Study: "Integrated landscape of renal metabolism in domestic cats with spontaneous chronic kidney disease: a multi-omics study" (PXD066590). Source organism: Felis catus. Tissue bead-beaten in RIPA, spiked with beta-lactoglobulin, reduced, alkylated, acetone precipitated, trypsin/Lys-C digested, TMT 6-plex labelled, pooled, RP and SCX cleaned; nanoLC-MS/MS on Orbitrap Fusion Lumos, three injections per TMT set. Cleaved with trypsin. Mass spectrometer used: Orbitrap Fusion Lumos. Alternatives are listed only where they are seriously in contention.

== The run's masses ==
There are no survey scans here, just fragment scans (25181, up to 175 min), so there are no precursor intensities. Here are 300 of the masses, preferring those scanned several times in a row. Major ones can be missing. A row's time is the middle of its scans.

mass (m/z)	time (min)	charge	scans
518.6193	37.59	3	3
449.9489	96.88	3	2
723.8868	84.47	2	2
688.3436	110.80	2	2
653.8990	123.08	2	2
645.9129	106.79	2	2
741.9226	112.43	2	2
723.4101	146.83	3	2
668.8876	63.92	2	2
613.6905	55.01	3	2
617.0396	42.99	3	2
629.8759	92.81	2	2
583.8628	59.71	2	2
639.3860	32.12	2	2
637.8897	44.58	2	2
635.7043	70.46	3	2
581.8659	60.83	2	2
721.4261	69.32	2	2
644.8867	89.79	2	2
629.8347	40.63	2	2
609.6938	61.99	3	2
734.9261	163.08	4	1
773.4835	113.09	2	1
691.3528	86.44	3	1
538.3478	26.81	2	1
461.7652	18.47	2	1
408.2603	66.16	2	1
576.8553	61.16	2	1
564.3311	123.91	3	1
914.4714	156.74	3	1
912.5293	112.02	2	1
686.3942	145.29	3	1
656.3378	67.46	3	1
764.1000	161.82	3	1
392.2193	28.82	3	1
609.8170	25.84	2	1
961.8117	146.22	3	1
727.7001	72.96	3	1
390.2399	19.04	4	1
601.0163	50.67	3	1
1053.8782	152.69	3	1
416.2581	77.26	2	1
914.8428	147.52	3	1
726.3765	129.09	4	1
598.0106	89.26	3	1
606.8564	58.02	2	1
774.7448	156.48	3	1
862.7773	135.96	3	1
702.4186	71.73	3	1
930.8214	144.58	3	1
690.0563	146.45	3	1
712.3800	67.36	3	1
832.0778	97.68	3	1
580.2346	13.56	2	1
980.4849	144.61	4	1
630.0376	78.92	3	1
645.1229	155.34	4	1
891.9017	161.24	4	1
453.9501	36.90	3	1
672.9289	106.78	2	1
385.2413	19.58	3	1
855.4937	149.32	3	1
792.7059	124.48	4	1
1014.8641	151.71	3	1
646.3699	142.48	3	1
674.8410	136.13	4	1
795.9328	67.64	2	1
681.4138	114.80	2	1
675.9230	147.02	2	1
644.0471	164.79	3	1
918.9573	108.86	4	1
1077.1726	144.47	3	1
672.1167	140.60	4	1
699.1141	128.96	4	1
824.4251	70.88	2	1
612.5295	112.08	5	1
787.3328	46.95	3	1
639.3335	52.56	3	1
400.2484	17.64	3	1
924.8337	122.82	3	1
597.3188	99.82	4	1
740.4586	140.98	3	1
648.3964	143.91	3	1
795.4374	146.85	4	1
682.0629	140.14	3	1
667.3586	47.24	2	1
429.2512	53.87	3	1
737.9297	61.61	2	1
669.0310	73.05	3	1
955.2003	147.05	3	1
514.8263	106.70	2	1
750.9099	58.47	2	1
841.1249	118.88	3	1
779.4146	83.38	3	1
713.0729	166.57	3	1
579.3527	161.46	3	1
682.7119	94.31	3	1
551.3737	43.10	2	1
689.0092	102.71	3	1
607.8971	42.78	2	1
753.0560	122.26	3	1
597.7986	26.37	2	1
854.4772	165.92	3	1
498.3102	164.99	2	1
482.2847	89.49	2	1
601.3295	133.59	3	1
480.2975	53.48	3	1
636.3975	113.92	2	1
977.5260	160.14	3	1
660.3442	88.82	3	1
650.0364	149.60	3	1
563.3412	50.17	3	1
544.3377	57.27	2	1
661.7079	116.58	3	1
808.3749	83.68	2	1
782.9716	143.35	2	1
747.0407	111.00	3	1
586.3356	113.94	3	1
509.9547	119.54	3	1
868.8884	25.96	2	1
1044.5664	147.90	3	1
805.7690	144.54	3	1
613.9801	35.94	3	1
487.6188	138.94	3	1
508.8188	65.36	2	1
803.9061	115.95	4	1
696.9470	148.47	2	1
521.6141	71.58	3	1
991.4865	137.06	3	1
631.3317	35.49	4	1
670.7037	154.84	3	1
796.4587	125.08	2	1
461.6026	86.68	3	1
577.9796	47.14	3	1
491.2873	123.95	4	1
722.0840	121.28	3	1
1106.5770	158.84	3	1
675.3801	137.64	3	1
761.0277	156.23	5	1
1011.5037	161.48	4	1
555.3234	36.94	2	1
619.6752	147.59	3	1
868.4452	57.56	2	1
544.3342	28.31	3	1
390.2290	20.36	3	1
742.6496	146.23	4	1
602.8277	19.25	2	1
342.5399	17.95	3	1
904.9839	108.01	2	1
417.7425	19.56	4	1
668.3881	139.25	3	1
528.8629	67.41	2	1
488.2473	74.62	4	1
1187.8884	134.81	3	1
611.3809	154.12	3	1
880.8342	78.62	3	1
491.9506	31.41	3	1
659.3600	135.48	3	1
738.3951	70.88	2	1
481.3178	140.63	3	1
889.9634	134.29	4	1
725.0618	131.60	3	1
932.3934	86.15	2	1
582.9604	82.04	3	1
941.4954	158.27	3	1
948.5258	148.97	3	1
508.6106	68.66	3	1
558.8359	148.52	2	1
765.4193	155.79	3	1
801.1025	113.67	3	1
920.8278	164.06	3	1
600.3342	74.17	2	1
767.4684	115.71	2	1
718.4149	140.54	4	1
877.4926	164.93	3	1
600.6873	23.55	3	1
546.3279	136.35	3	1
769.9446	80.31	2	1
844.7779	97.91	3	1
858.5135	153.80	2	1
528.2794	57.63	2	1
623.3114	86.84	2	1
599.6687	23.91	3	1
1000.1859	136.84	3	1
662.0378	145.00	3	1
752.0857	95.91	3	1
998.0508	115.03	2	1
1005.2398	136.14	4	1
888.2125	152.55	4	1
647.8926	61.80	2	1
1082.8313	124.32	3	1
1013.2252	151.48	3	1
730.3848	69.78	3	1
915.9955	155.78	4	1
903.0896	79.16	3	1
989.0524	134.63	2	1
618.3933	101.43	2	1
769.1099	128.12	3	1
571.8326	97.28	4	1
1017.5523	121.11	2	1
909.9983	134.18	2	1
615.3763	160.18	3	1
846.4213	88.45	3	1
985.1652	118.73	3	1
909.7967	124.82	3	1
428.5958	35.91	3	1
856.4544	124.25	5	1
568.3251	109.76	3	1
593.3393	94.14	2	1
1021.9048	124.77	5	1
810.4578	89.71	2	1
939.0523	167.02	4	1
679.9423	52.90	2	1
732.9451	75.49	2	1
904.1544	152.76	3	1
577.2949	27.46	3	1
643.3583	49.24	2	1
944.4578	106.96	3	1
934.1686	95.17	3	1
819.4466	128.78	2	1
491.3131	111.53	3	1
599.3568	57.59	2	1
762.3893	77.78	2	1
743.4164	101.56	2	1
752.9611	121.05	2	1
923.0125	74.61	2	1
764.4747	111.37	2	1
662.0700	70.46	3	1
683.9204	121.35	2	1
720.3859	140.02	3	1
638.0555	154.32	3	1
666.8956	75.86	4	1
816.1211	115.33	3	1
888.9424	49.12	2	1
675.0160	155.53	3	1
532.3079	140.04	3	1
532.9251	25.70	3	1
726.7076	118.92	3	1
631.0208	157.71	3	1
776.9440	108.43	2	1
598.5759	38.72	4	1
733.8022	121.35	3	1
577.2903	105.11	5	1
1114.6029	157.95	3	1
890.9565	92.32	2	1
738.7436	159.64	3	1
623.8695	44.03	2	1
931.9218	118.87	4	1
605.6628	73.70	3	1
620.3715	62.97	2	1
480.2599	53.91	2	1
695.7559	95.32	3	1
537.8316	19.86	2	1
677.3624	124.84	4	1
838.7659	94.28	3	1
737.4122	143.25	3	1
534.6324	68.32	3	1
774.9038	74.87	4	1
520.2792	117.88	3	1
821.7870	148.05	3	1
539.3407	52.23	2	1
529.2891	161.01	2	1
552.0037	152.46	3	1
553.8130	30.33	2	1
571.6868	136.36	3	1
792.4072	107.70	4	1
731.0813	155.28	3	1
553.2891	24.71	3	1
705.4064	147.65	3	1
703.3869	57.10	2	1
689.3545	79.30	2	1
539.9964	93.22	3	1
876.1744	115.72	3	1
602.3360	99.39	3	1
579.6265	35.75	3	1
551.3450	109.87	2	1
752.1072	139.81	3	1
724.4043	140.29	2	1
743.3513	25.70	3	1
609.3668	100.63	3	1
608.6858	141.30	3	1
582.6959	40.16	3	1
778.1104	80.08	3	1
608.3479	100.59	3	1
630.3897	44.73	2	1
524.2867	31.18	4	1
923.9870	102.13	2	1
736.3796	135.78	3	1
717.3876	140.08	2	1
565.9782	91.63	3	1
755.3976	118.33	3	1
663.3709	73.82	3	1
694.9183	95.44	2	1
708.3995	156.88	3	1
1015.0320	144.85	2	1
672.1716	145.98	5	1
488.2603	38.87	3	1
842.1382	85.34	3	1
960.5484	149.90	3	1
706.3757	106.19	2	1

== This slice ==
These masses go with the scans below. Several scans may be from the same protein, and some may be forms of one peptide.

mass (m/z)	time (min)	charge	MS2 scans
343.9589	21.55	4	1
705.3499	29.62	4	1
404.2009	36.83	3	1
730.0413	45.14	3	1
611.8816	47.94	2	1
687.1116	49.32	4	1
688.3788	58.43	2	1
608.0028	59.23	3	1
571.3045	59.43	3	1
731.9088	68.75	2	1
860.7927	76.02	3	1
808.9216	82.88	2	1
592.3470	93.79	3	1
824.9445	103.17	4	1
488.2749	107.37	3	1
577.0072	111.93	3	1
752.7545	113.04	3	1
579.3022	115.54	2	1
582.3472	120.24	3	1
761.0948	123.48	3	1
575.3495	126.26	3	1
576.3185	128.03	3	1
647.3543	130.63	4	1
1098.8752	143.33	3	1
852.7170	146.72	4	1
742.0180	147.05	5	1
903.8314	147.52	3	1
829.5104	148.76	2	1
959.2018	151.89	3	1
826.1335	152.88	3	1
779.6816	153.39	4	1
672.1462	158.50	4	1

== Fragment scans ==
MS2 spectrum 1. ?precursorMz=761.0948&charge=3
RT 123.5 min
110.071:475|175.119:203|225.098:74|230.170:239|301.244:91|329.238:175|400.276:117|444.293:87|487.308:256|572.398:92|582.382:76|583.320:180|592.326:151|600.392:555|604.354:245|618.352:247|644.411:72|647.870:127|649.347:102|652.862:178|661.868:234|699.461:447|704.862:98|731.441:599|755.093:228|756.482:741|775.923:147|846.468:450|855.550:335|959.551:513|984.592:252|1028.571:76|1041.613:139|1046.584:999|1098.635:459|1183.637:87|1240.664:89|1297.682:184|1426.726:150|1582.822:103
Explained peaks: 110.071 [imm H]; 175.119 [y1]; 225.098 [internal-HS]; 230.170 [cleaved tag]; 301.244 [a1]; 329.238 [b1]; 400.276 [b2]; 444.293 [y4]; 487.308 [b3]; 572.398 [a4]; 582.382 [b4-H2O]; 583.320 [y11-H2O++]; 592.326 [y11++]; 600.392 [b4]; 618.352 [b11++]; 644.411 [y6]; 649.347 [y13++]; 652.862 [b12-H2O++]; 661.868 [b12++]; 699.461 [b5]; 704.862 [y14-H2O++]; 731.441 [y7]; 755.093 [prec-H2O+++]; 756.482 [b6]; 775.923 [b14++]; 846.468 [y8]; 855.550 [b7]; 959.551 [y9]; 984.592 [b8]; 1028.571 [y10-H2O]; 1041.613 [b9]; 1046.584 [y10]; 1098.635 [b10]; 1183.637 [y11]; 1240.664 [y12]; 1297.682 [y13]; 1426.726 [y14]; 1582.822 [y16]
Plausible peptides:
1. [+229.1629]-VASLVGVEGGHSIDSSLGVLR - 99%
From: Dipeptidase (DPEP1, A0ABI7VQ74)

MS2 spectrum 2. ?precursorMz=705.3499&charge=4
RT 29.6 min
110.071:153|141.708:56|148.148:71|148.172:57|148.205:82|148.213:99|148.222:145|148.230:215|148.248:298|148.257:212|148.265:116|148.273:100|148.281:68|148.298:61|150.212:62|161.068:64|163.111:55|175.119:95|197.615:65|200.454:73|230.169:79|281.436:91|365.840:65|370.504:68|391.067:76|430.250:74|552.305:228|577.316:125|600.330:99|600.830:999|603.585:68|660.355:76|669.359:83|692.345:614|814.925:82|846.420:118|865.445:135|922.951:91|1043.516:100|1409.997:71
Explained peaks: 110.071 [imm H]; 175.119 [y1]; 230.169 [cleaved tag]; 430.250 [b2]; 552.305 [y8++]; 577.316 [b3]; 600.830 [y9++]; 660.355 [y10-H2O++]; 669.359 [y10++]; 692.345 [b4]; 814.925 [y12++]; 846.420 [b6]; 865.445 [y13++]; 922.951 [y14++]
Plausible peptides:
1. [+229.1629]-AEFDPGQDTYQHPPK[+229.1629]DSSGQR - 99%
From: Aconitate hydratase, mitochondrial (ACO2, A0ABI8ADN6)

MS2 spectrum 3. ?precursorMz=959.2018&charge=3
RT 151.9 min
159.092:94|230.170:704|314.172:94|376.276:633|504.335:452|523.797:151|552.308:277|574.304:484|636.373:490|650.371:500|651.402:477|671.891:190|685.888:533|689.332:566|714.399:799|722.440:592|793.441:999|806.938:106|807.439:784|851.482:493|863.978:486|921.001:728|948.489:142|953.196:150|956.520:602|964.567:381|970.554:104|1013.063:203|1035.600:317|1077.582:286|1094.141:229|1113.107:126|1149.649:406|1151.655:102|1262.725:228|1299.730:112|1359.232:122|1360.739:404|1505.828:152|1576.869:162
Explained peaks: 159.092 [imm W]; 230.170 [cleaved tag]; 314.172 [internal-ALE]; 376.276 [y1]; 504.335 [y2]; 523.797 [b6++]; 552.308 [b7++]; 574.304 [b4]; 650.371 [b9++]; 651.402 [y3]; 685.888 [b10++]; 689.332 [b5]; 714.399 [b11++]; 722.440 [y4]; 807.439 [b12++]; 851.482 [y5]; 863.978 [b13++]; 921.001 [b14++]; 953.196 [prec-H2O+++]; 956.520 [b15++]; 964.567 [y6]; 1013.063 [b16++]; 1035.600 [y7]; 1077.582 [b17++]; 1094.141 [y16++]; 1113.107 [b18++]; 1149.649 [y8]; 1151.655 [y17++]; 1262.725 [y9]; 1299.730 [b9]; 1505.828 [y11]; 1576.869 [y12]
Plausible peptides:
1. [+229.1629]-GATDDK[+229.1629]GPVAGWLNALEAFQK[+229.1629] - 99%
From: Cytosolic non-specific dipeptidase (CNDP2, A0ABI7X4T6)

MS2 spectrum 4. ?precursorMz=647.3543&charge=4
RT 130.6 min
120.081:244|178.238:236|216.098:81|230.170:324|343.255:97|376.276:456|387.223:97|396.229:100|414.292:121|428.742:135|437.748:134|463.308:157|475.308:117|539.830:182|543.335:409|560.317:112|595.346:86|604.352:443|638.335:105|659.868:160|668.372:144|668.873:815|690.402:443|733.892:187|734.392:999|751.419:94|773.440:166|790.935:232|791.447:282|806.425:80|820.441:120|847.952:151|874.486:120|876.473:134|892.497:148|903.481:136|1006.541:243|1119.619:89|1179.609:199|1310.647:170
Explained peaks: 120.081 [imm F]; 216.098 [internal-TN]; 230.170 [cleaved tag]; 343.255 [b1]; 376.276 [y1]; 414.292 [b2]; 463.308 [y2]; 475.308 [y4++]; 539.830 [y5++]; 543.335 [b3]; 595.346 [y6-H2O++]; 604.352 [y6++]; 659.868 [y7-H2O++]; 668.873 [y7++]; 690.402 [b4]; 734.392 [y8++]; 773.440 [b5-H2O]; 790.935 [y9++]; 791.447 [b5]; 847.952 [y10++]; 874.486 [b6-H2O]; 892.497 [b6]; 1006.541 [b7]; 1119.619 [b8]
Plausible peptides:
1. [+229.1629]-IAEFTTNLMEEEEK[+229.1629]SK[+229.1629] - 99%
From: Myosin-9 (MYH9, A0ABI7YXZ1)

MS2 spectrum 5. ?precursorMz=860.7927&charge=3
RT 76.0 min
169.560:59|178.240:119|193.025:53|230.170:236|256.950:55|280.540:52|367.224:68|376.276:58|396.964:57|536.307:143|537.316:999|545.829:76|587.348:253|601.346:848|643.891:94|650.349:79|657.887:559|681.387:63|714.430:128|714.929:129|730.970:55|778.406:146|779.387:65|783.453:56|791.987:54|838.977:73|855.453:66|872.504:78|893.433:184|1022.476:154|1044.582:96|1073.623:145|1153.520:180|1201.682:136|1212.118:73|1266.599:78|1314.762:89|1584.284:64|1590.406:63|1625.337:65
Explained peaks: 230.170 [cleaved tag]; 376.276 [y1]; 536.307 [y2]; 537.316 [b5++]; 601.346 [b6++]; 650.349 [y3]; 657.887 [b7++]; 714.430 [b8++]; 714.929 [b8++ M+1]; 778.406 [y4]; 893.433 [y5]; 1022.476 [y6]; 1073.623 [b5]; 1153.520 [y7]; 1201.682 [b6]; 1266.599 [y8]; 1314.762 [b7]
Plausible peptides:
1. [+229.1629]-K[+229.1629]LEEDQIIMEDQNC[+57.0215]K[+229.1629] - 99%
From: Myosin-9 (MYH9, A0ABI7YXZ1)

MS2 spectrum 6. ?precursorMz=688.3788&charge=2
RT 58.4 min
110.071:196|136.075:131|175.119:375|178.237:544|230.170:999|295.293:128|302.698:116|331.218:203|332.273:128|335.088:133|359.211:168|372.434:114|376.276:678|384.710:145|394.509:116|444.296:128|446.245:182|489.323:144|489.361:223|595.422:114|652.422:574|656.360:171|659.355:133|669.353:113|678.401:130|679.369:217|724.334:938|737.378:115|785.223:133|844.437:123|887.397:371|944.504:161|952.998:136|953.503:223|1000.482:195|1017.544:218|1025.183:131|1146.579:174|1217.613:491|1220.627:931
Explained peaks: 136.075 [imm Y]; 230.170 [cleaved tag]; 331.218 [a1]; 359.211 [b1]; 376.276 [y1]; 446.245 [b2]; 489.361 [y2]; 652.422 [y3]; 679.369 [prec-H2O++]; 724.334 [b4]; 887.397 [b5]; 1000.482 [b6]; 1017.544 [y6]
Plausible peptides:
1. [+229.1629]-ESYDYLK[+229.1629] - 99%
From: Vacuolar protein sorting-associated protein 29 (VPS29, A0ABI8AEP5)

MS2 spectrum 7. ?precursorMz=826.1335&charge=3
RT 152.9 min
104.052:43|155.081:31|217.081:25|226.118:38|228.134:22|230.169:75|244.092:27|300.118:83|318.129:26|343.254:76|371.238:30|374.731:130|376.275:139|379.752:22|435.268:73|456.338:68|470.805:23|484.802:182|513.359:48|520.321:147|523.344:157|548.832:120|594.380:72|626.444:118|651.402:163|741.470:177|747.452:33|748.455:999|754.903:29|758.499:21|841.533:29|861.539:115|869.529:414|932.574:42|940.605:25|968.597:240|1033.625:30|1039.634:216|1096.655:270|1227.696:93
Explained peaks: 104.052 [imm M]; 155.081 [internal-PG]; 217.081 [internal-SE]; 226.118 [internal-PGA]; 228.134 [internal-QV]; 230.169 [cleaved tag]; 244.092 [internal-DQ]; 300.118 [internal-SET-H2O]; 318.129 [internal-SET]; 343.254 [b1]; 374.731 [y5++]; 376.275 [y1]; 456.338 [b2]; 513.359 [b3]; 523.344 [y2]; 594.380 [y3]; 626.444 [b4]; 651.402 [y4]; 741.470 [b5]; 748.455 [y5]; 754.903 [y13++]; 841.533 [a6]; 861.539 [y6]; 869.529 [b6]; 932.574 [y7]; 940.605 [a7]; 968.597 [b7]; 1033.625 [y8]; 1039.634 [b8]; 1096.655 [b9]; 1227.696 [b10]
Plausible peptides:
1. [+229.1629]-IIGLDQVAGMSETALPGAFK[+229.1629] - 99%
From: Myosin-9 (MYH9, A0ABI7YXZ1)

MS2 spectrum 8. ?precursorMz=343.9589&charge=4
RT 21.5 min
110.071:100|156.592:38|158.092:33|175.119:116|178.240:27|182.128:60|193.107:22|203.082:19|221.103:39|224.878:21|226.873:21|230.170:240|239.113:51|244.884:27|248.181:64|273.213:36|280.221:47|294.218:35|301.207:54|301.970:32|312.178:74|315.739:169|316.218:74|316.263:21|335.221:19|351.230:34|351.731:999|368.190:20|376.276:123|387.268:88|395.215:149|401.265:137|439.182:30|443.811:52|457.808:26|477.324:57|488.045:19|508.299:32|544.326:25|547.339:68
Explained peaks: 110.071 [imm H]; 156.592 [y2++]; 158.092 [y1-NH3]; 175.119 [y1]; 230.170 [cleaved tag]; 294.218 [b1++]; 312.178 [y2]; 351.731 [b2++]; 395.215 [y3-CH4SO]; 401.265 [b3++]; 457.808 [b4++]; 508.299 [y4-CH4SO]
Plausible peptides:
1. [+229.1629]-K[+229.1629]DVLM[+15.9949]HR - 99%
From: Cytosolic non-specific dipeptidase (CNDP2, A0ABI7X4T6)

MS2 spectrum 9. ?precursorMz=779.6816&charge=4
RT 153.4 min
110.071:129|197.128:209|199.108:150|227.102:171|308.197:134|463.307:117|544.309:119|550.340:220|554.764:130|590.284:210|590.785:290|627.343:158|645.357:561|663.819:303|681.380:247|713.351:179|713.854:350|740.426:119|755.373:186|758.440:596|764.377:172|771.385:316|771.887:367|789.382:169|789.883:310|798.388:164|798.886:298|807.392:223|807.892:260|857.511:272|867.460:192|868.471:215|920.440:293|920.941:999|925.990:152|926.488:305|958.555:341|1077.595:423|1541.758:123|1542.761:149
Explained peaks: 110.071 [imm H]; 197.128 [internal-PV]; 199.108 [internal-TP]; 308.197 [internal-PPI]; 463.307 [y2]; 544.309 [b3]; 550.340 [y3]; 627.343 [b4-H2O]; 645.357 [b4]; 681.380 [y4]; 713.854 [y10-H2O++]; 740.426 [b5-H2O]; 758.440 [b5]; 771.385 [y11++]; 771.887 [y11++ M+1]; 857.511 [b6]; 867.460 [y5]; 925.990 [y14++]; 926.488 [y14++ M+1]; 958.555 [b7]; 1077.595 [y7]; 1541.758 [y11]; 1542.761 [y11 M+1]
Plausible peptides:
1. [+229.1629]-AGWTIVTPPIPVIPDDHPLWMSSK[+229.1629] - 99%
From: Glycine amidinotransferase (GATM, A0ABI8A4C5)

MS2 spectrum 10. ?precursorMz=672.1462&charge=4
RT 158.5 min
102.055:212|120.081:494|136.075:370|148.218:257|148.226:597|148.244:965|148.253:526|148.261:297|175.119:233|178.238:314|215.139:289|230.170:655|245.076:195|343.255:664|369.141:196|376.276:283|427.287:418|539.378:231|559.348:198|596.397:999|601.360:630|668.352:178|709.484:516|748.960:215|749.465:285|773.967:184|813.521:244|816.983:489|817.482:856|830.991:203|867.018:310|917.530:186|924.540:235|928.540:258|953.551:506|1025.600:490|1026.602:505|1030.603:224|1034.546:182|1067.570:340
Explained peaks: 102.055 [imm E]; 136.075 [imm Y]; 175.119 [y1]; 230.170 [cleaved tag]; 343.255 [b1]; 539.378 [b3]; 596.397 [b4]; 709.484 [b5]; 748.960 [b10++]; 749.465 [b10++ M+1]; 813.521 [y7]; 816.983 [y12++]; 817.482 [y12++ M+1]; 928.540 [y8]; 953.551 [b7]; 1025.600 [y9]; 1026.602 [y9 M+1]
Plausible peptides:
1. [+229.1629]-LPVGLEDVSK[+229.1629]YPDLVAELLR picked at isotope +1 - 99%
From: Dipeptidase (DPEP1, A0ABI7VQ74)

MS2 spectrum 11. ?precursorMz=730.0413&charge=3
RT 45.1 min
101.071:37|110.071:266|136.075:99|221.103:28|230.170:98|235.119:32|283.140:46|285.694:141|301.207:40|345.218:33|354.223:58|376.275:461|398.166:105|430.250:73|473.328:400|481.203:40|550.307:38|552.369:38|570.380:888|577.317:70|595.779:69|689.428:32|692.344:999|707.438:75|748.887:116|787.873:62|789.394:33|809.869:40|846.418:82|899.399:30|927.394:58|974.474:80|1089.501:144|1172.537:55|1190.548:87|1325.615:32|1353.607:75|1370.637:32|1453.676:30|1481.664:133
Relative to scan 2, the neutral mass is about 630.27 Da lighter. Shared peaks include scan 2's b2, b3, b4 and b6. Moved by the same mass, divided by the ion's charge: that scan's y9++ to 285.694 (y3++ here), y10++ to 354.223 (y4++ here), y13++ to 550.307 (y7++ here).
Explained peaks: 101.071 [imm Q]; 110.071 [imm H]; 136.075 [imm Y]; 230.170 [cleaved tag]; 235.119 [internal-HP]; 283.140 [internal-PGQ]; 285.694 [y3++]; 301.207 [b1]; 354.223 [y4++]; 376.275 [y1]; 398.166 [internal-DPGQ]; 430.250 [b2]; 473.328 [y2]; 550.307 [y7++]; 552.369 [y3-H2O]; 570.380 [y3]; 577.317 [b3]; 689.428 [y4-H2O]; 692.344 [b4]; 707.438 [y4]; 748.887 [y11++]; 789.394 [b5]; 809.869 [b12++]; 846.418 [b6]; 974.474 [b7]; 1089.501 [b8]; 1172.537 [b9-H2O]; 1190.548 [b9]; 1325.615 [a10]; 1353.607 [b10]; 1453.676 [a11]; 1481.664 [b11]
Plausible peptides:
1. [+229.1629]-AEFDPGQDTYQHPPK[+229.1629] - 99%
From: Aconitate hydratase, mitochondrial (ACO2, A0ABI8ADN6)

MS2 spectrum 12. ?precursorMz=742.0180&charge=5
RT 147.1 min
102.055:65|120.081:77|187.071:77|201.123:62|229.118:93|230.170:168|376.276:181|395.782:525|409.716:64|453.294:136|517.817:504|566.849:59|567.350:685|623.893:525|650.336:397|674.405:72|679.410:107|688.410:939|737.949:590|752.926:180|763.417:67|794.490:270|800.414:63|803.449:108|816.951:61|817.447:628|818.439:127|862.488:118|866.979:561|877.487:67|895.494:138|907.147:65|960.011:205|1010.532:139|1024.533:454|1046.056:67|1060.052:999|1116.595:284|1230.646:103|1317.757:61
Explained peaks: 102.055 [imm E]; 120.081 [imm F]; 187.071 [internal-GE]; 201.123 [internal-SL]; 229.118 [internal-EV]; 230.170 [cleaved tag]; 376.276 [y1]; 395.782 [y3++]; 453.294 [y4++]; 517.817 [y5++]; 567.350 [y6++]; 623.893 [y7++]; 650.336 [b4]; 688.410 [b9++]; 737.949 [y9++]; 752.926 [b10++]; 794.490 [y10++]; 800.414 [b6-H2O]; 817.447 [b11++]; 866.979 [b12++]; 895.494 [b13++]; 960.011 [b14++]; 1024.533 [b15++]; 1060.052 [b16++]; 1116.595 [b17++]; 1230.646 [b19++]
Plausible peptides:
1. [+229.1629]-SGFEPASLK[+229.1629]EEVGEEAIVELVEN[+0.9840]GK[+229.1629]K[+229.1629] - 98%
From: Myosin-9 (MYH9, A0ABI7YXZ1)

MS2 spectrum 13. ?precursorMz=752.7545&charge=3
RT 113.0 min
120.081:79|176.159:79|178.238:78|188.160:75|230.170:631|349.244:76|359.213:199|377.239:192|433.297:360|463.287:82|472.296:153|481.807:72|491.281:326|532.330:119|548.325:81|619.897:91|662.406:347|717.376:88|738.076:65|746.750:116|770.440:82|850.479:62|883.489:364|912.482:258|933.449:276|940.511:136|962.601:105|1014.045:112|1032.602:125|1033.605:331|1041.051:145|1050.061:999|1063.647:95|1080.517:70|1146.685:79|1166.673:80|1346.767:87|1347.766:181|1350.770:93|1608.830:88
Explained peaks: 120.081 [imm F]; 230.170 [cleaved tag]; 349.244 [a1]; 377.239 [b1]; 433.297 [y2]; 463.287 [a2]; 481.807 [y5++]; 491.281 [b2]; 532.330 [y6++]; 548.325 [y3]; 662.406 [y8++]; 717.376 [b4]; 746.750 [prec-H2O+++]; 770.440 [y10++]; 883.489 [y12++]; 912.482 [b12++]; 933.449 [b6]; 940.511 [y13++]; 962.601 [y5]; 1063.647 [y6]; 1080.517 [b7]
Plausible peptides:
1. [+229.1629]-FNPETDFLTGK[+229.1629]DGK[+229.1629] - 99%
From: Aconitate hydratase, mitochondrial (ACO2, A0ABI8ADN6)

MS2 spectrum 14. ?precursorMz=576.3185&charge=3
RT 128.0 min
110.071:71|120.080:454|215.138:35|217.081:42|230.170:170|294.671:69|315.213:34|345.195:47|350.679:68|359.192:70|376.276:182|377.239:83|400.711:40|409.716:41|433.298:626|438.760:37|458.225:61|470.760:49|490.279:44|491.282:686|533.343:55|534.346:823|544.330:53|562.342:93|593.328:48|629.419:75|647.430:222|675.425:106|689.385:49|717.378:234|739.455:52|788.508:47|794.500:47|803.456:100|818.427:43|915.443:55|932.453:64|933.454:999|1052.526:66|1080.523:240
Relative to scan 13, this peptide measures about 529.31 Da lighter. Recurring here: scan 13's b1, b2, b4, b6, b7 and y2. Shifted by that mass: scan 13's y6 to 534.346 (y3 here).
Explained peaks: 120.080 [imm F]; 215.138 [internal-LT]; 217.081 [internal-TD]; 230.170 [cleaved tag]; 315.213 [y4-H2O++]; 376.276 [y1]; 377.239 [b1]; 433.298 [y2]; 491.282 [b2]; 534.346 [y3]; 629.419 [y4-H2O]; 647.430 [y4]; 689.385 [a4]; 717.378 [b4]; 794.500 [y5]; 818.427 [b5]; 915.443 [b6-H2O]; 933.454 [b6]; 1052.526 [a7]; 1080.523 [b7]
Plausible peptides:
1. [+229.1629]-FNPETDFLTGK[+229.1629] - 99%
From: Aconitate hydratase, mitochondrial (ACO2, A0ABI8ADN6)
Probably co-isolated: [+229.1629]-M[+15.9949]ELLAHLLGEK[+229.1629], charge 3, m/z 576.68; its peaks: 562.342 [y3]; 675.425 [y4]; 788.508 [y5]; 803.456 [b5]

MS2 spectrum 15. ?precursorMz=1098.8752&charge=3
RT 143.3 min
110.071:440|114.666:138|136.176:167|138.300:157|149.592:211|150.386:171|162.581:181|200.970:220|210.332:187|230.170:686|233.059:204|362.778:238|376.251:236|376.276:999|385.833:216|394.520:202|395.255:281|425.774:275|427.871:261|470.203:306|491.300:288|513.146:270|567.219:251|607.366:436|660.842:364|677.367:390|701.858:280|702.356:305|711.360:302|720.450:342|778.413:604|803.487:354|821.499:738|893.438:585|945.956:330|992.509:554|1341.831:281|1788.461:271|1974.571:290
Explained peaks: 110.071 [imm H]; 230.170 [cleaved tag]; 376.276 [y1]; 470.203 [internal-PWAD]; 491.300 [y2]; 607.366 [b3]; 677.367 [y4]; 701.858 [b10-H2O++]; 702.356 [b10-H2O++ M+1]; 720.450 [b4]; 778.413 [y5]; 803.487 [b5-H2O]; 821.499 [b5]; 893.438 [y6]; 992.509 [y7]
Plausible peptides:
1. [+229.1629]-YLTLTHSC[+57.0215]NTPWADNWLVDTGEDK[+229.1629] - 90%
From: Dipeptidase (DPEP1, A0ABI7VQ74)

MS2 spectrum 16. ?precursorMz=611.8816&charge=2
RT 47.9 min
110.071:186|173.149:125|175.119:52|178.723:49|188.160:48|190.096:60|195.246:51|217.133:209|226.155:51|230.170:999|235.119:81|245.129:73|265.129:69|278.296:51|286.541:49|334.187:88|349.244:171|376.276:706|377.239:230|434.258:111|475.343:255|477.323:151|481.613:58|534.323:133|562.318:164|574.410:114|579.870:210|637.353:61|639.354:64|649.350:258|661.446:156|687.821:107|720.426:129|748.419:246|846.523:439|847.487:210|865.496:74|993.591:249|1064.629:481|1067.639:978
Explained peaks: 230.170 [cleaved tag]; 349.244 [a1]; 376.276 [y1]; 377.239 [b1]; 434.258 [b2]; 475.343 [y2]; 534.323 [a3]; 562.318 [b3]; 574.410 [y3]; 649.350 [b4]; 661.446 [y4]; 720.426 [a5]; 748.419 [b5]; 846.523 [y6]; 847.487 [b6]
Plausible peptides:
1. [+229.1629]-FGQSVVK[+229.1629] - 99%
From: Dipeptidase (DPEP1, A0ABI7VQ74)

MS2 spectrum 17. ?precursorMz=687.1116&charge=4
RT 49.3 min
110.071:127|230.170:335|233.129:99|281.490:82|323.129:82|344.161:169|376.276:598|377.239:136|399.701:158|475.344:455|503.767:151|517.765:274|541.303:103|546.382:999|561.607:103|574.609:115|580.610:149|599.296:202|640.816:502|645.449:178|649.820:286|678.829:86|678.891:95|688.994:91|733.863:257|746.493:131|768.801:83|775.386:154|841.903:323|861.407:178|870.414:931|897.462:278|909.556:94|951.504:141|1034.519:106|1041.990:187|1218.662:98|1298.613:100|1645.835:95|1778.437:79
Explained peaks: 110.071 [imm H]; 230.170 [cleaved tag]; 376.276 [y1]; 399.701 [b6++]; 475.344 [y2]; 517.765 [b8++]; 546.382 [y3]; 561.607 [b14+++]; 580.610 [b15+++]; 599.296 [b9++]; 640.816 [b10-H2O++]; 645.449 [y4]; 649.820 [b10++]; 733.863 [b12++]; 746.493 [y5]; 775.386 [b13-H2O++]; 841.903 [b14++]; 861.407 [b15-H2O++]; 870.414 [b15++]; 897.462 [b7]; 909.556 [y6]; 1034.519 [b8]; 1041.990 [b18-H2O++]
Plausible peptides:
1. [+229.1629]-GDGTHTVHYTPATDGPYTVAVK[+229.1629] - 99%
From: Calponin-homology (CH) domain-containing protein (FLNC, A0ABI7X0H7)

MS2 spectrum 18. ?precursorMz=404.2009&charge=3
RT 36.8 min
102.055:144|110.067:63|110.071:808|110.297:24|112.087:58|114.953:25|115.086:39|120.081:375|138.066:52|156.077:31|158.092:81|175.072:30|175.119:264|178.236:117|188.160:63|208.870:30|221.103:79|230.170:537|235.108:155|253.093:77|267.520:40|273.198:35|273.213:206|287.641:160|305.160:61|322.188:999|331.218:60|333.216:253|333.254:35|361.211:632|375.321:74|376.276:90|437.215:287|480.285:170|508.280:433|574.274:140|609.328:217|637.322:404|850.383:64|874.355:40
Explained peaks: 102.055 [imm E]; 110.071 [imm H]; 112.087 [imm R-NH3]; 120.081 [imm F]; 158.092 [y1-NH3]; 175.119 [y1]; 230.170 [cleaved tag]; 253.093 [internal-HD]; 287.641 [y4++]; 305.160 [y2-NH3]; 322.188 [y2]; 333.216 [a1]; 361.211 [b1]; 437.215 [y3]; 480.285 [a2]; 508.280 [b2]; 574.274 [y4]; 609.328 [a3]; 637.322 [b3]; 850.383 [y6]
Plausible peptides:
1. [+229.1629]-MFEHDFR - 99%
From: Versican core protein (VCAN, A0ABI7Z9G7)

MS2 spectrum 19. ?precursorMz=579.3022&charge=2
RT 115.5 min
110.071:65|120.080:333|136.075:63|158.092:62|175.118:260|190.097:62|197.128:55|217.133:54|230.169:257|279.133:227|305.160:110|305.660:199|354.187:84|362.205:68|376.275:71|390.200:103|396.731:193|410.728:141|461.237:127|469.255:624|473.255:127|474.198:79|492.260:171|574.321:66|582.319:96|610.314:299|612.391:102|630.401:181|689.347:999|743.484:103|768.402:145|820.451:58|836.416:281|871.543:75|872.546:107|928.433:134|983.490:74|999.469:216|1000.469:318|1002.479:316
Explained peaks: 120.080 [imm F]; 158.092 [y1-NH3]; 175.118 [y1]; 230.169 [cleaved tag]; 305.160 [y2-NH3]; 362.205 [a1]; 390.200 [b1]; 461.237 [b2]; 469.255 [y3]; 574.321 [b3]; 689.347 [b4]; 768.402 [y6]; 836.416 [b5]; 983.490 [b6]
Plausible peptides:
1. [+229.1629]-C[+57.0215]ALDFFR - 99%
From: NADH dehydrogenase [ubiquinone] 1 alpha subcomplex subunit 8 (NDUFA8, A0ABI7XNX2)

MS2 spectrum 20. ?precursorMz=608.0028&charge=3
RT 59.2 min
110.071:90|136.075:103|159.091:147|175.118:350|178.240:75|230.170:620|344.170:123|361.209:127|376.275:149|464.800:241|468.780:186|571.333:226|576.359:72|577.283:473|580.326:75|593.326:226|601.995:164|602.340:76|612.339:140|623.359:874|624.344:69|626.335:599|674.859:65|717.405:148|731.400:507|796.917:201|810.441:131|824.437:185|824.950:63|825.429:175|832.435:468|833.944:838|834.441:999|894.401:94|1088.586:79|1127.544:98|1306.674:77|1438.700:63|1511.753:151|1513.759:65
Explained peaks: 159.091 [imm W]; 175.118 [y1]; 230.170 [cleaved tag]; 344.170 [y2-NH3]; 361.209 [b1]; 464.800 [y5++]; 571.333 [y4]; 577.283 [b3]; 601.995 [prec-H2O+++]; 623.359 [y8++]; 626.335 [b7++]; 674.859 [b8++]; 731.400 [b9++]; 824.437 [b10++]; 894.401 [b6]
Plausible peptides:
1. [+229.1629]-MTDTSEK[+229.1629]PLWR - 99%
From: Sodium/glucose cotransporter 1 (ATP7B, A0ABI7XSU8)

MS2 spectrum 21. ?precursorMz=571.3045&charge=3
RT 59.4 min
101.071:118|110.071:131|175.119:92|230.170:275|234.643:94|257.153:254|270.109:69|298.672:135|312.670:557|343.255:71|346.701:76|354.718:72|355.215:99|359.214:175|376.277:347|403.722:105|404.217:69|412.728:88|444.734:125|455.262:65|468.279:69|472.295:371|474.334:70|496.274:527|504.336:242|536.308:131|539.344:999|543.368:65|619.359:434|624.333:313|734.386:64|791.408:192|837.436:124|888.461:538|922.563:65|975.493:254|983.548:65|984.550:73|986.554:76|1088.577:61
Explained peaks: 101.071 [imm Q]; 110.071 [imm H]; 175.119 [y1]; 230.170 [cleaved tag]; 270.109 [internal-PGD]; 312.670 [b3++]; 359.214 [b1]; 403.722 [b5-H2O++]; 404.217 [b5-NH3++]; 412.728 [b5++]; 444.734 [y8++]; 455.262 [y4-NH3]; 468.279 [a2]; 496.274 [b2]; 619.359 [y5]; 624.333 [b3]; 734.386 [y6]; 791.408 [y7]; 888.461 [y8]; 975.493 [y9]; 1088.577 [y10]
Plausible peptides:
1. [+229.1629]-EHQISPGDFPSLR - 99%
From: EH domain-containing protein 1 (MAP4K2, A0ABI8AQW1)

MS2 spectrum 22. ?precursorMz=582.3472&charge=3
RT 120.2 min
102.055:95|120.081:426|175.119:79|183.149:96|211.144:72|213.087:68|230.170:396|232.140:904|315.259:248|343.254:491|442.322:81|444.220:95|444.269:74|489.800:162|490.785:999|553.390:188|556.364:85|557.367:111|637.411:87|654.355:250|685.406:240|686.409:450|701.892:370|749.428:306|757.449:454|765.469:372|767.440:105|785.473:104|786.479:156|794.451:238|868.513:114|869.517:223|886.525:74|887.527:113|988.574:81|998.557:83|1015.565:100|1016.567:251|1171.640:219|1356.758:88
Explained peaks: no assignments
Plausible peptides: unidentified

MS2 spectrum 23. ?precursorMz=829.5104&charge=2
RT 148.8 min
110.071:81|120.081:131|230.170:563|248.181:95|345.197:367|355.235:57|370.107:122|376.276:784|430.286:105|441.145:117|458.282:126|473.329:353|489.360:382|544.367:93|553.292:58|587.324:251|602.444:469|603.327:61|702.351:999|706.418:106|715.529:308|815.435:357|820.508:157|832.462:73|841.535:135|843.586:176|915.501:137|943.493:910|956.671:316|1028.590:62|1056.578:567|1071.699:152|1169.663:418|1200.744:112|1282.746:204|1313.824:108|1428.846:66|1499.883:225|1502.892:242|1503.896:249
Explained peaks: 230.170 [cleaved tag]; 345.197 [b1]; 355.235 [internal-LQI]; 376.276 [y1]; 430.286 [a2]; 458.282 [b2]; 489.360 [y2]; 587.324 [b3]; 602.444 [y3]; 702.351 [b4]; 715.529 [y4]; 815.435 [b5]; 820.508 [prec-H2O++]; 843.586 [y5]; 915.501 [a6]; 943.493 [b6]; 956.671 [y6]; 1028.590 [a7]; 1056.578 [b7]; 1071.699 [y7]; 1169.663 [b8]; 1200.744 [y8]; 1282.746 [b9]; 1313.824 [y9]
Plausible peptides:
1. [+229.1629]-DLEDLQILIK[+229.1629] - 99%
From: Aconitate hydratase, mitochondrial (ACO2, A0ABI8ADN6)

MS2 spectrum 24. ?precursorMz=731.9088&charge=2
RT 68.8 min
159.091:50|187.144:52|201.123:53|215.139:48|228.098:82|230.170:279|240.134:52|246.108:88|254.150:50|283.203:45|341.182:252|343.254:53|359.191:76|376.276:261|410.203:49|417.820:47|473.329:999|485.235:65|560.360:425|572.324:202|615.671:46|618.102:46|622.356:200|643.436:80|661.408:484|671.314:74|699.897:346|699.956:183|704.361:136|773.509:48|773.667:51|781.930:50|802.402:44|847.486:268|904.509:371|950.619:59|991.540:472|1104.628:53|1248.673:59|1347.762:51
Explained peaks: 159.091 [imm W]; 187.144 [a2]; 201.123 [internal-SL]; 215.139 [b2]; 228.098 [internal-TGS-H2O]; 230.170 [cleaved tag]; 246.108 [internal-TGS]; 254.150 [b3-H2O]; 341.182 [b4-H2O]; 359.191 [b4]; 376.276 [y1]; 473.329 [y2]; 560.360 [y3]; 661.408 [y4]; 802.402 [b8]; 847.486 [y5]; 904.509 [y6]; 991.540 [y7]; 1104.628 [y8]; 1248.673 [y10]
Plausible peptides:
1. LTGSLSGWTSPK[+229.1629] - 99%
From: Aconitate hydratase, mitochondrial (ACO2, A0ABI8ADN6)

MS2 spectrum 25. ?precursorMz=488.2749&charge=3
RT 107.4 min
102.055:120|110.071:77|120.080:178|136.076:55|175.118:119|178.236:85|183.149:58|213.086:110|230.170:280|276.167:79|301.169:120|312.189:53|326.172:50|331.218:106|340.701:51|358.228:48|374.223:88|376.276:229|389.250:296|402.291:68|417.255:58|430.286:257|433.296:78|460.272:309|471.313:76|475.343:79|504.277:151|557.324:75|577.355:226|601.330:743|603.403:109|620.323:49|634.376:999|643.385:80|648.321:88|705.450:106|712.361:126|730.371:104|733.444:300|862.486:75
Explained peaks: 102.055 [imm E]; 120.080 [imm F]; 175.118 [y1]; 213.086 [internal-PD]; 230.170 [cleaved tag]; 276.167 [y2]; 301.169 [y5++]; 326.172 [internal-VEP]; 331.218 [b1]; 389.250 [y3]; 402.291 [a2]; 430.286 [b2]; 504.277 [y4]; 577.355 [b3]; 601.330 [y5]; 634.376 [b4]; 705.450 [a5]; 712.361 [y6-H2O]; 730.371 [y6]; 733.444 [b5]; 862.486 [b6]
Plausible peptides:
1. [+229.1629]-TVFGVEPDLTR - 99%
From: Cytosolic non-specific dipeptidase (CNDP2, A0ABI7X4T6)

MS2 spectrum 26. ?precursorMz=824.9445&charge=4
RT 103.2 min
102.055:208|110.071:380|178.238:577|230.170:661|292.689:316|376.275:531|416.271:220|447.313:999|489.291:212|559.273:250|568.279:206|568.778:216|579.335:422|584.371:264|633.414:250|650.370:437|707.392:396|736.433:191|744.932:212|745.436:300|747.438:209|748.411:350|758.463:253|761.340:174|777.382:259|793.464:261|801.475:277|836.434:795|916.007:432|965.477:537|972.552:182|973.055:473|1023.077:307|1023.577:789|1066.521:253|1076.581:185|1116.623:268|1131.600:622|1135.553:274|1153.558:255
Explained peaks: 102.055 [imm E]; 110.071 [imm H]; 230.170 [cleaved tag]; 292.689 [y3++]; 376.275 [y1]; 416.271 [b2]; 447.313 [y2]; 579.335 [b3]; 584.371 [y3]; 650.370 [b4]; 707.392 [b5]; 744.932 [y9++]; 745.436 [y9++ M+1]; 747.438 [y4]; 801.475 [y10++]; 836.434 [b6]; 916.007 [y12++]; 965.477 [b7]; 972.552 [y13++]; 1023.077 [y14++]; 1066.521 [b8]; 1131.600 [y8]; 1135.553 [b9-H2O]; 1153.558 [b9]
Plausible peptides:
1. [+229.1629]-SVYAGEETSVTLNDLK[+229.1629]PATDYHAK[+229.1629] - 99%
From: Fibronectin type-III domain-containing protein (FNDC3A, A0ABI7Z4H6)

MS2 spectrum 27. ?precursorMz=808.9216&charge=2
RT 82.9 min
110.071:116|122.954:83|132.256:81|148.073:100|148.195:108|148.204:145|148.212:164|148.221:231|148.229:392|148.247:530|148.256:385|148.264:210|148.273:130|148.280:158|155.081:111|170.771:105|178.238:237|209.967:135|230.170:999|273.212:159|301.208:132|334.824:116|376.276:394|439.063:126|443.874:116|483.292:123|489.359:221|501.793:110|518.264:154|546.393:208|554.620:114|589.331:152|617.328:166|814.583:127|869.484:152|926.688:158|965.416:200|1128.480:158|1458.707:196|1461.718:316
Explained peaks: 230.170 [cleaved tag]; 273.212 [a1]; 301.208 [b1]; 376.276 [y1]; 489.359 [y2]; 518.264 [b3]; 589.331 [a4]; 617.328 [b4]; 869.484 [y5]; 965.416 [b7]; 1128.480 [b8]
Plausible peptides:
1. [+229.1629]-AGC[+57.0215]VMC[+57.0215]GYLK[+229.1629] - 99%
From: Sodium/glucose cotransporter 1 (ATP7B, A0ABI7XSU8)

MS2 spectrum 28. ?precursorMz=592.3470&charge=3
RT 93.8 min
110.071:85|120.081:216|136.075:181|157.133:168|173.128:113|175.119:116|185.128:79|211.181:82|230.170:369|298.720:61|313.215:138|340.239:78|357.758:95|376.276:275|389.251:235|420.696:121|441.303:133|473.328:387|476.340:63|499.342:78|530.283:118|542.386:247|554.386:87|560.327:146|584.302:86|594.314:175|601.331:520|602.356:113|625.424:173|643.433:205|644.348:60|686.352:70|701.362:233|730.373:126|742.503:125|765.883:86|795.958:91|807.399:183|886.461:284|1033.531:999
Relative to scan 25, this peptide measures about 312.22 Da heavier. The peaks in common include that scan's y1, y3, y5 and y6. Moved by the same mass: that scan's b1 to 643.433 (b4 here), b2 to 742.503 (b5 here).
Explained peaks: 120.081 [imm F]; 157.133 [a2]; 175.119 [y1]; 185.128 [b2]; 230.170 [cleaved tag]; 313.215 [b4-H2O++]; 389.251 [y3]; 542.386 [b3]; 584.302 [y5-NH3]; 601.331 [y5]; 625.424 [b4-H2O]; 643.433 [b4]; 730.373 [y6]; 742.503 [b5]; 795.958 [y12++]; 886.461 [y8]; 1033.531 [y9]
Plausible peptides:
1. ALK[+229.1629]TVFGVEPDLTR - 99%
From: Cytosolic non-specific dipeptidase (CNDP2, A0ABI7X4T6)

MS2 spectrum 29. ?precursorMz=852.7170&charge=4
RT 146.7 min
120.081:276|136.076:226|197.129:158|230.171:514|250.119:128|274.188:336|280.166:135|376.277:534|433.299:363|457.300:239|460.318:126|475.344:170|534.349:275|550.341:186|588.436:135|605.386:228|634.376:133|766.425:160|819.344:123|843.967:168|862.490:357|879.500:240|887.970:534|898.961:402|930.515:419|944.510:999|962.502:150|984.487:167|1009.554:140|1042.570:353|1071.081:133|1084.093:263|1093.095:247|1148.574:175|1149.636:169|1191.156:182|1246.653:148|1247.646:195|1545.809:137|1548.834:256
Explained peaks: 120.081 [imm F]; 197.129 [internal-PV]; 230.171 [cleaved tag]; 376.277 [y1]; 433.299 [y2]; 534.349 [y3]; 605.386 [y4]; 634.376 [b4]; 862.490 [b6]; 887.970 [b15++]; 944.510 [b16++]; 1009.554 [y7]; 1042.570 [b18++]; 1084.093 [b19-H2O++]; 1093.095 [b19++]; 1149.636 [b20++]; 1191.156 [b21-H2O++]
Plausible peptides:
1. [+229.1629]-TVFGVEPDLTREGGSIPVTLTFQEATGK[+229.1629] - 90%
From: Cytosolic non-specific dipeptidase (CNDP2, A0ABI7X4T6)

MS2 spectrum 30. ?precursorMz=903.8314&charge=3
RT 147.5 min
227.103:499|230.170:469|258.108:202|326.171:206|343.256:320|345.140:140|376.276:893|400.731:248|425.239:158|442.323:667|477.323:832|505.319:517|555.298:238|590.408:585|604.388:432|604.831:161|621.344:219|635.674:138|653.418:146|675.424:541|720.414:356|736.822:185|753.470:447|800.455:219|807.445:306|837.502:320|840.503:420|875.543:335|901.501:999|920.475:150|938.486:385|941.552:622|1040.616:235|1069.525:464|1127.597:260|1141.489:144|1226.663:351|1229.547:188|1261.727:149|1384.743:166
Explained peaks: 227.103 [internal-PE]; 230.170 [cleaved tag]; 258.108 [internal-EQ]; 326.171 [internal-PEV]; 343.256 [b1]; 345.140 [internal-SEQ]; 376.276 [y1]; 425.239 [internal-PEVV]; 442.323 [b2]; 477.323 [y2]; 590.408 [y3]; 653.418 [b4]; 753.470 [y4]; 800.455 [b5]; 837.502 [b6-CH4SO]; 840.503 [y5]; 901.501 [b6]; 941.552 [y6]; 1040.616 [y7]; 1127.597 [b8]; 1226.663 [b9]; 1384.743 [y10]
Plausible peptides:
1. [+229.1629]-LVPNM[+15.9949]TPEVVSEQVTSYLTK[+229.1629] - 99%
From: Cytosolic non-specific dipeptidase (CNDP2, A0ABI7X4T6)

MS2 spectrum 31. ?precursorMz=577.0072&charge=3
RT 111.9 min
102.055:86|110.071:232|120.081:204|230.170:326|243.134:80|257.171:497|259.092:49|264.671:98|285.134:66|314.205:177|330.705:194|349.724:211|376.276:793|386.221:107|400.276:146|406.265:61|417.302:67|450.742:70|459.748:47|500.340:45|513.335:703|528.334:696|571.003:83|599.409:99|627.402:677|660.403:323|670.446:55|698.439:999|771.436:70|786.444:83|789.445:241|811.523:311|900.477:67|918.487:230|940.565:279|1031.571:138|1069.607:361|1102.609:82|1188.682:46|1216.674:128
Explained peaks: 102.055 [imm E]; 110.071 [imm H]; 120.081 [imm F]; 230.170 [cleaved tag]; 243.134 [internal-LE]; 257.171 [y2++]; 259.092 [internal-EE]; 285.134 [internal-FH]; 330.705 [y3++]; 376.276 [y1]; 386.221 [y4-H2O++]; 400.276 [b2]; 450.742 [y5-H2O++]; 459.748 [y5++]; 500.340 [a3]; 513.335 [y2]; 528.334 [b3]; 571.003 [prec-H2O+++]; 599.409 [a4]; 627.402 [b4]; 660.403 [y3]; 670.446 [a5]; 698.439 [b5]; 771.436 [y4-H2O]; 789.445 [y4]; 811.523 [b6]; 900.477 [y5-H2O]; 918.487 [y5]; 940.565 [b7]; 1031.571 [y6]; 1069.607 [b8]; 1102.609 [y7]; 1188.682 [a9]; 1216.674 [b9]
Plausible peptides:
1. [+229.1629]-GLQVALEEFHK[+229.1629] - 99%
From: Retinoic acid receptor responder protein 2 (RARRES2, A0ABI8A8Y7)

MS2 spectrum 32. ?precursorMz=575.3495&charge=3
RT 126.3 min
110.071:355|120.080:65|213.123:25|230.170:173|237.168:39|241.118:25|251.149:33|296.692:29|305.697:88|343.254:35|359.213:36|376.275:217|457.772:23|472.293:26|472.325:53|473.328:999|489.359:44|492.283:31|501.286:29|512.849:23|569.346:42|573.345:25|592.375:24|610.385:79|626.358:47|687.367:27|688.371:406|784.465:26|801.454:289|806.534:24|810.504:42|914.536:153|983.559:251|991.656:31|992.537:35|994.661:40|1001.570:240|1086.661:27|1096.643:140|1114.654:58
Explained peaks: 110.071 [imm H]; 230.170 [cleaved tag]; 237.168 [y2++]; 251.149 [internal-LH]; 305.697 [y3++]; 359.213 [b1]; 376.275 [y1]; 472.293 [b2]; 473.328 [y2]; 569.346 [prec-H2O+++]; 573.345 [b3]; 592.375 [y3-H2O]; 610.385 [y3]; 626.358 [b9++]; 688.371 [b4]; 801.454 [b5]; 810.504 [y5]; 914.536 [b6]; 983.559 [b7-H2O]; 1001.570 [b7]; 1086.661 [a8]; 1096.643 [b8-H2O]; 1114.654 [b8]
Plausible peptides:
1. [+229.1629]-ELTDLLSLHPK[+229.1629] - 99%
From: Utrophin (UTRN, A0ABI7X2K6)

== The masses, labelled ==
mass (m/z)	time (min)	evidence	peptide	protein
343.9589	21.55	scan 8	[+229.1629]-K[+229.1629]DVLM[+15.9949]HR	CNDP2
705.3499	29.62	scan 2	[+229.1629]-AEFDPGQDTYQHPPK[+229.1629]DSSGQR	ACO2
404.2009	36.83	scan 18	[+229.1629]-MFEHDFR	VCAN
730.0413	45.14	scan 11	[+229.1629]-AEFDPGQDTYQHPPK[+229.1629]	ACO2
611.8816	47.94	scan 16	[+229.1629]-FGQSVVK[+229.1629]	DPEP1
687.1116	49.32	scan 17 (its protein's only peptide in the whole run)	[+229.1629]-GDGTHTVHYTPATDGPYTVAVK[+229.1629]	FLNC (rests on one peptide)
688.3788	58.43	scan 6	[+229.1629]-ESYDYLK[+229.1629]	VPS29
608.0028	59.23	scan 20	[+229.1629]-MTDTSEK[+229.1629]PLWR	ATP7B
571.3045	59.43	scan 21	[+229.1629]-EHQISPGDFPSLR	MAP4K2
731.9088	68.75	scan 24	LTGSLSGWTSPK[+229.1629]	ACO2
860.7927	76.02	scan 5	[+229.1629]-K[+229.1629]LEEDQIIMEDQNC[+57.0215]K[+229.1629]	MYH9
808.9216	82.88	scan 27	[+229.1629]-AGC[+57.0215]VMC[+57.0215]GYLK[+229.1629]	ATP7B
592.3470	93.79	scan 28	ALK[+229.1629]TVFGVEPDLTR	CNDP2
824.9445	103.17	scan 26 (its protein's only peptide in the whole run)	[+229.1629]-SVYAGEETSVTLNDLK[+229.1629]PATDYHAK[+229.1629]	FNDC3A (rests on one peptide)
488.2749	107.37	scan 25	[+229.1629]-TVFGVEPDLTR	CNDP2
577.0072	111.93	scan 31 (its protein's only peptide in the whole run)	[+229.1629]-GLQVALEEFHK[+229.1629]	RARRES2 (rests on one peptide)
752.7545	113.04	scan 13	[+229.1629]-FNPETDFLTGK[+229.1629]DGK[+229.1629]	ACO2
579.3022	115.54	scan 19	[+229.1629]-C[+57.0215]ALDFFR	NDUFA8
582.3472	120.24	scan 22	not assigned	-
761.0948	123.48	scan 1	[+229.1629]-VASLVGVEGGHSIDSSLGVLR	DPEP1
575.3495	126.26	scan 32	[+229.1629]-ELTDLLSLHPK[+229.1629]	UTRN
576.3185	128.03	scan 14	[+229.1629]-FNPETDFLTGK[+229.1629]	ACO2
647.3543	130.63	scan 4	[+229.1629]-IAEFTTNLMEEEEK[+229.1629]SK[+229.1629]	MYH9
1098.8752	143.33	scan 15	[+229.1629]-YLTLTHSC[+57.0215]NTPWADNWLVDTGEDK[+229.1629]	DPEP1
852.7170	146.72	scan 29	[+229.1629]-TVFGVEPDLTREGGSIPVTLTFQEATGK[+229.1629]	CNDP2
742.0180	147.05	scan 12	[+229.1629]-SGFEPASLK[+229.1629]EEVGEEAIVELVEN[+0.9840]GK[+229.1629]K[+229.1629]	MYH9
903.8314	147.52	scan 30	[+229.1629]-LVPNM[+15.9949]TPEVVSEQVTSYLTK[+229.1629]	CNDP2
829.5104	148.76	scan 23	[+229.1629]-DLEDLQILIK[+229.1629]	ACO2
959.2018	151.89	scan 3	[+229.1629]-GATDDK[+229.1629]GPVAGWLNALEAFQK[+229.1629]	CNDP2
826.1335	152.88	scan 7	[+229.1629]-IIGLDQVAGMSETALPGAFK[+229.1629]	MYH9
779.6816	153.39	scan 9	[+229.1629]-AGWTIVTPPIPVIPDDHPLWMSSK[+229.1629]	GATM
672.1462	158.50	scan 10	[+229.1629]-LPVGLEDVSK[+229.1629]YPDLVAELLR picked at isotope +1	DPEP1

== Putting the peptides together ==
- Scans 1, 10, 15 and 16: 4 peptides of Dipeptidase (DPEP1, A0ABI7VQ74). These scans cover residues 189-209, 218-241, 250-256 and 366-385 of its 465 residues.
- Scans 2, 11, 13, 14, 23 and 24: 6 peptides of Aconitate hydratase, mitochondrial (ACO2, A0ABI8ADN6). These scans cover residues 241-252, 514-527, 542-562 and 585-594 of its 788 residues.
- Scans 3, 8, 25, 28, 29 and 30: 6 peptides of Cytosolic non-specific dipeptidase (CNDP2, A0ABI7X4T6). These scans cover residues 129-149, 302-308, 344-363 and 400-430 of its 475 residues.
- Scans 4, 5, 7 and 12: 4 peptides of Myosin-9 (MYH9, A0ABI7YXZ1). These scans cover residues 39-64, 639-658, 996-1010 and 1022-1037 of its 1981 residues.
- Scans 20 and 27: 2 peptides of Sodium/glucose cotransporter 1 (ATP7B, A0ABI7XSU8). These scans cover residues 605-614 and 923-933 of its 955 residues.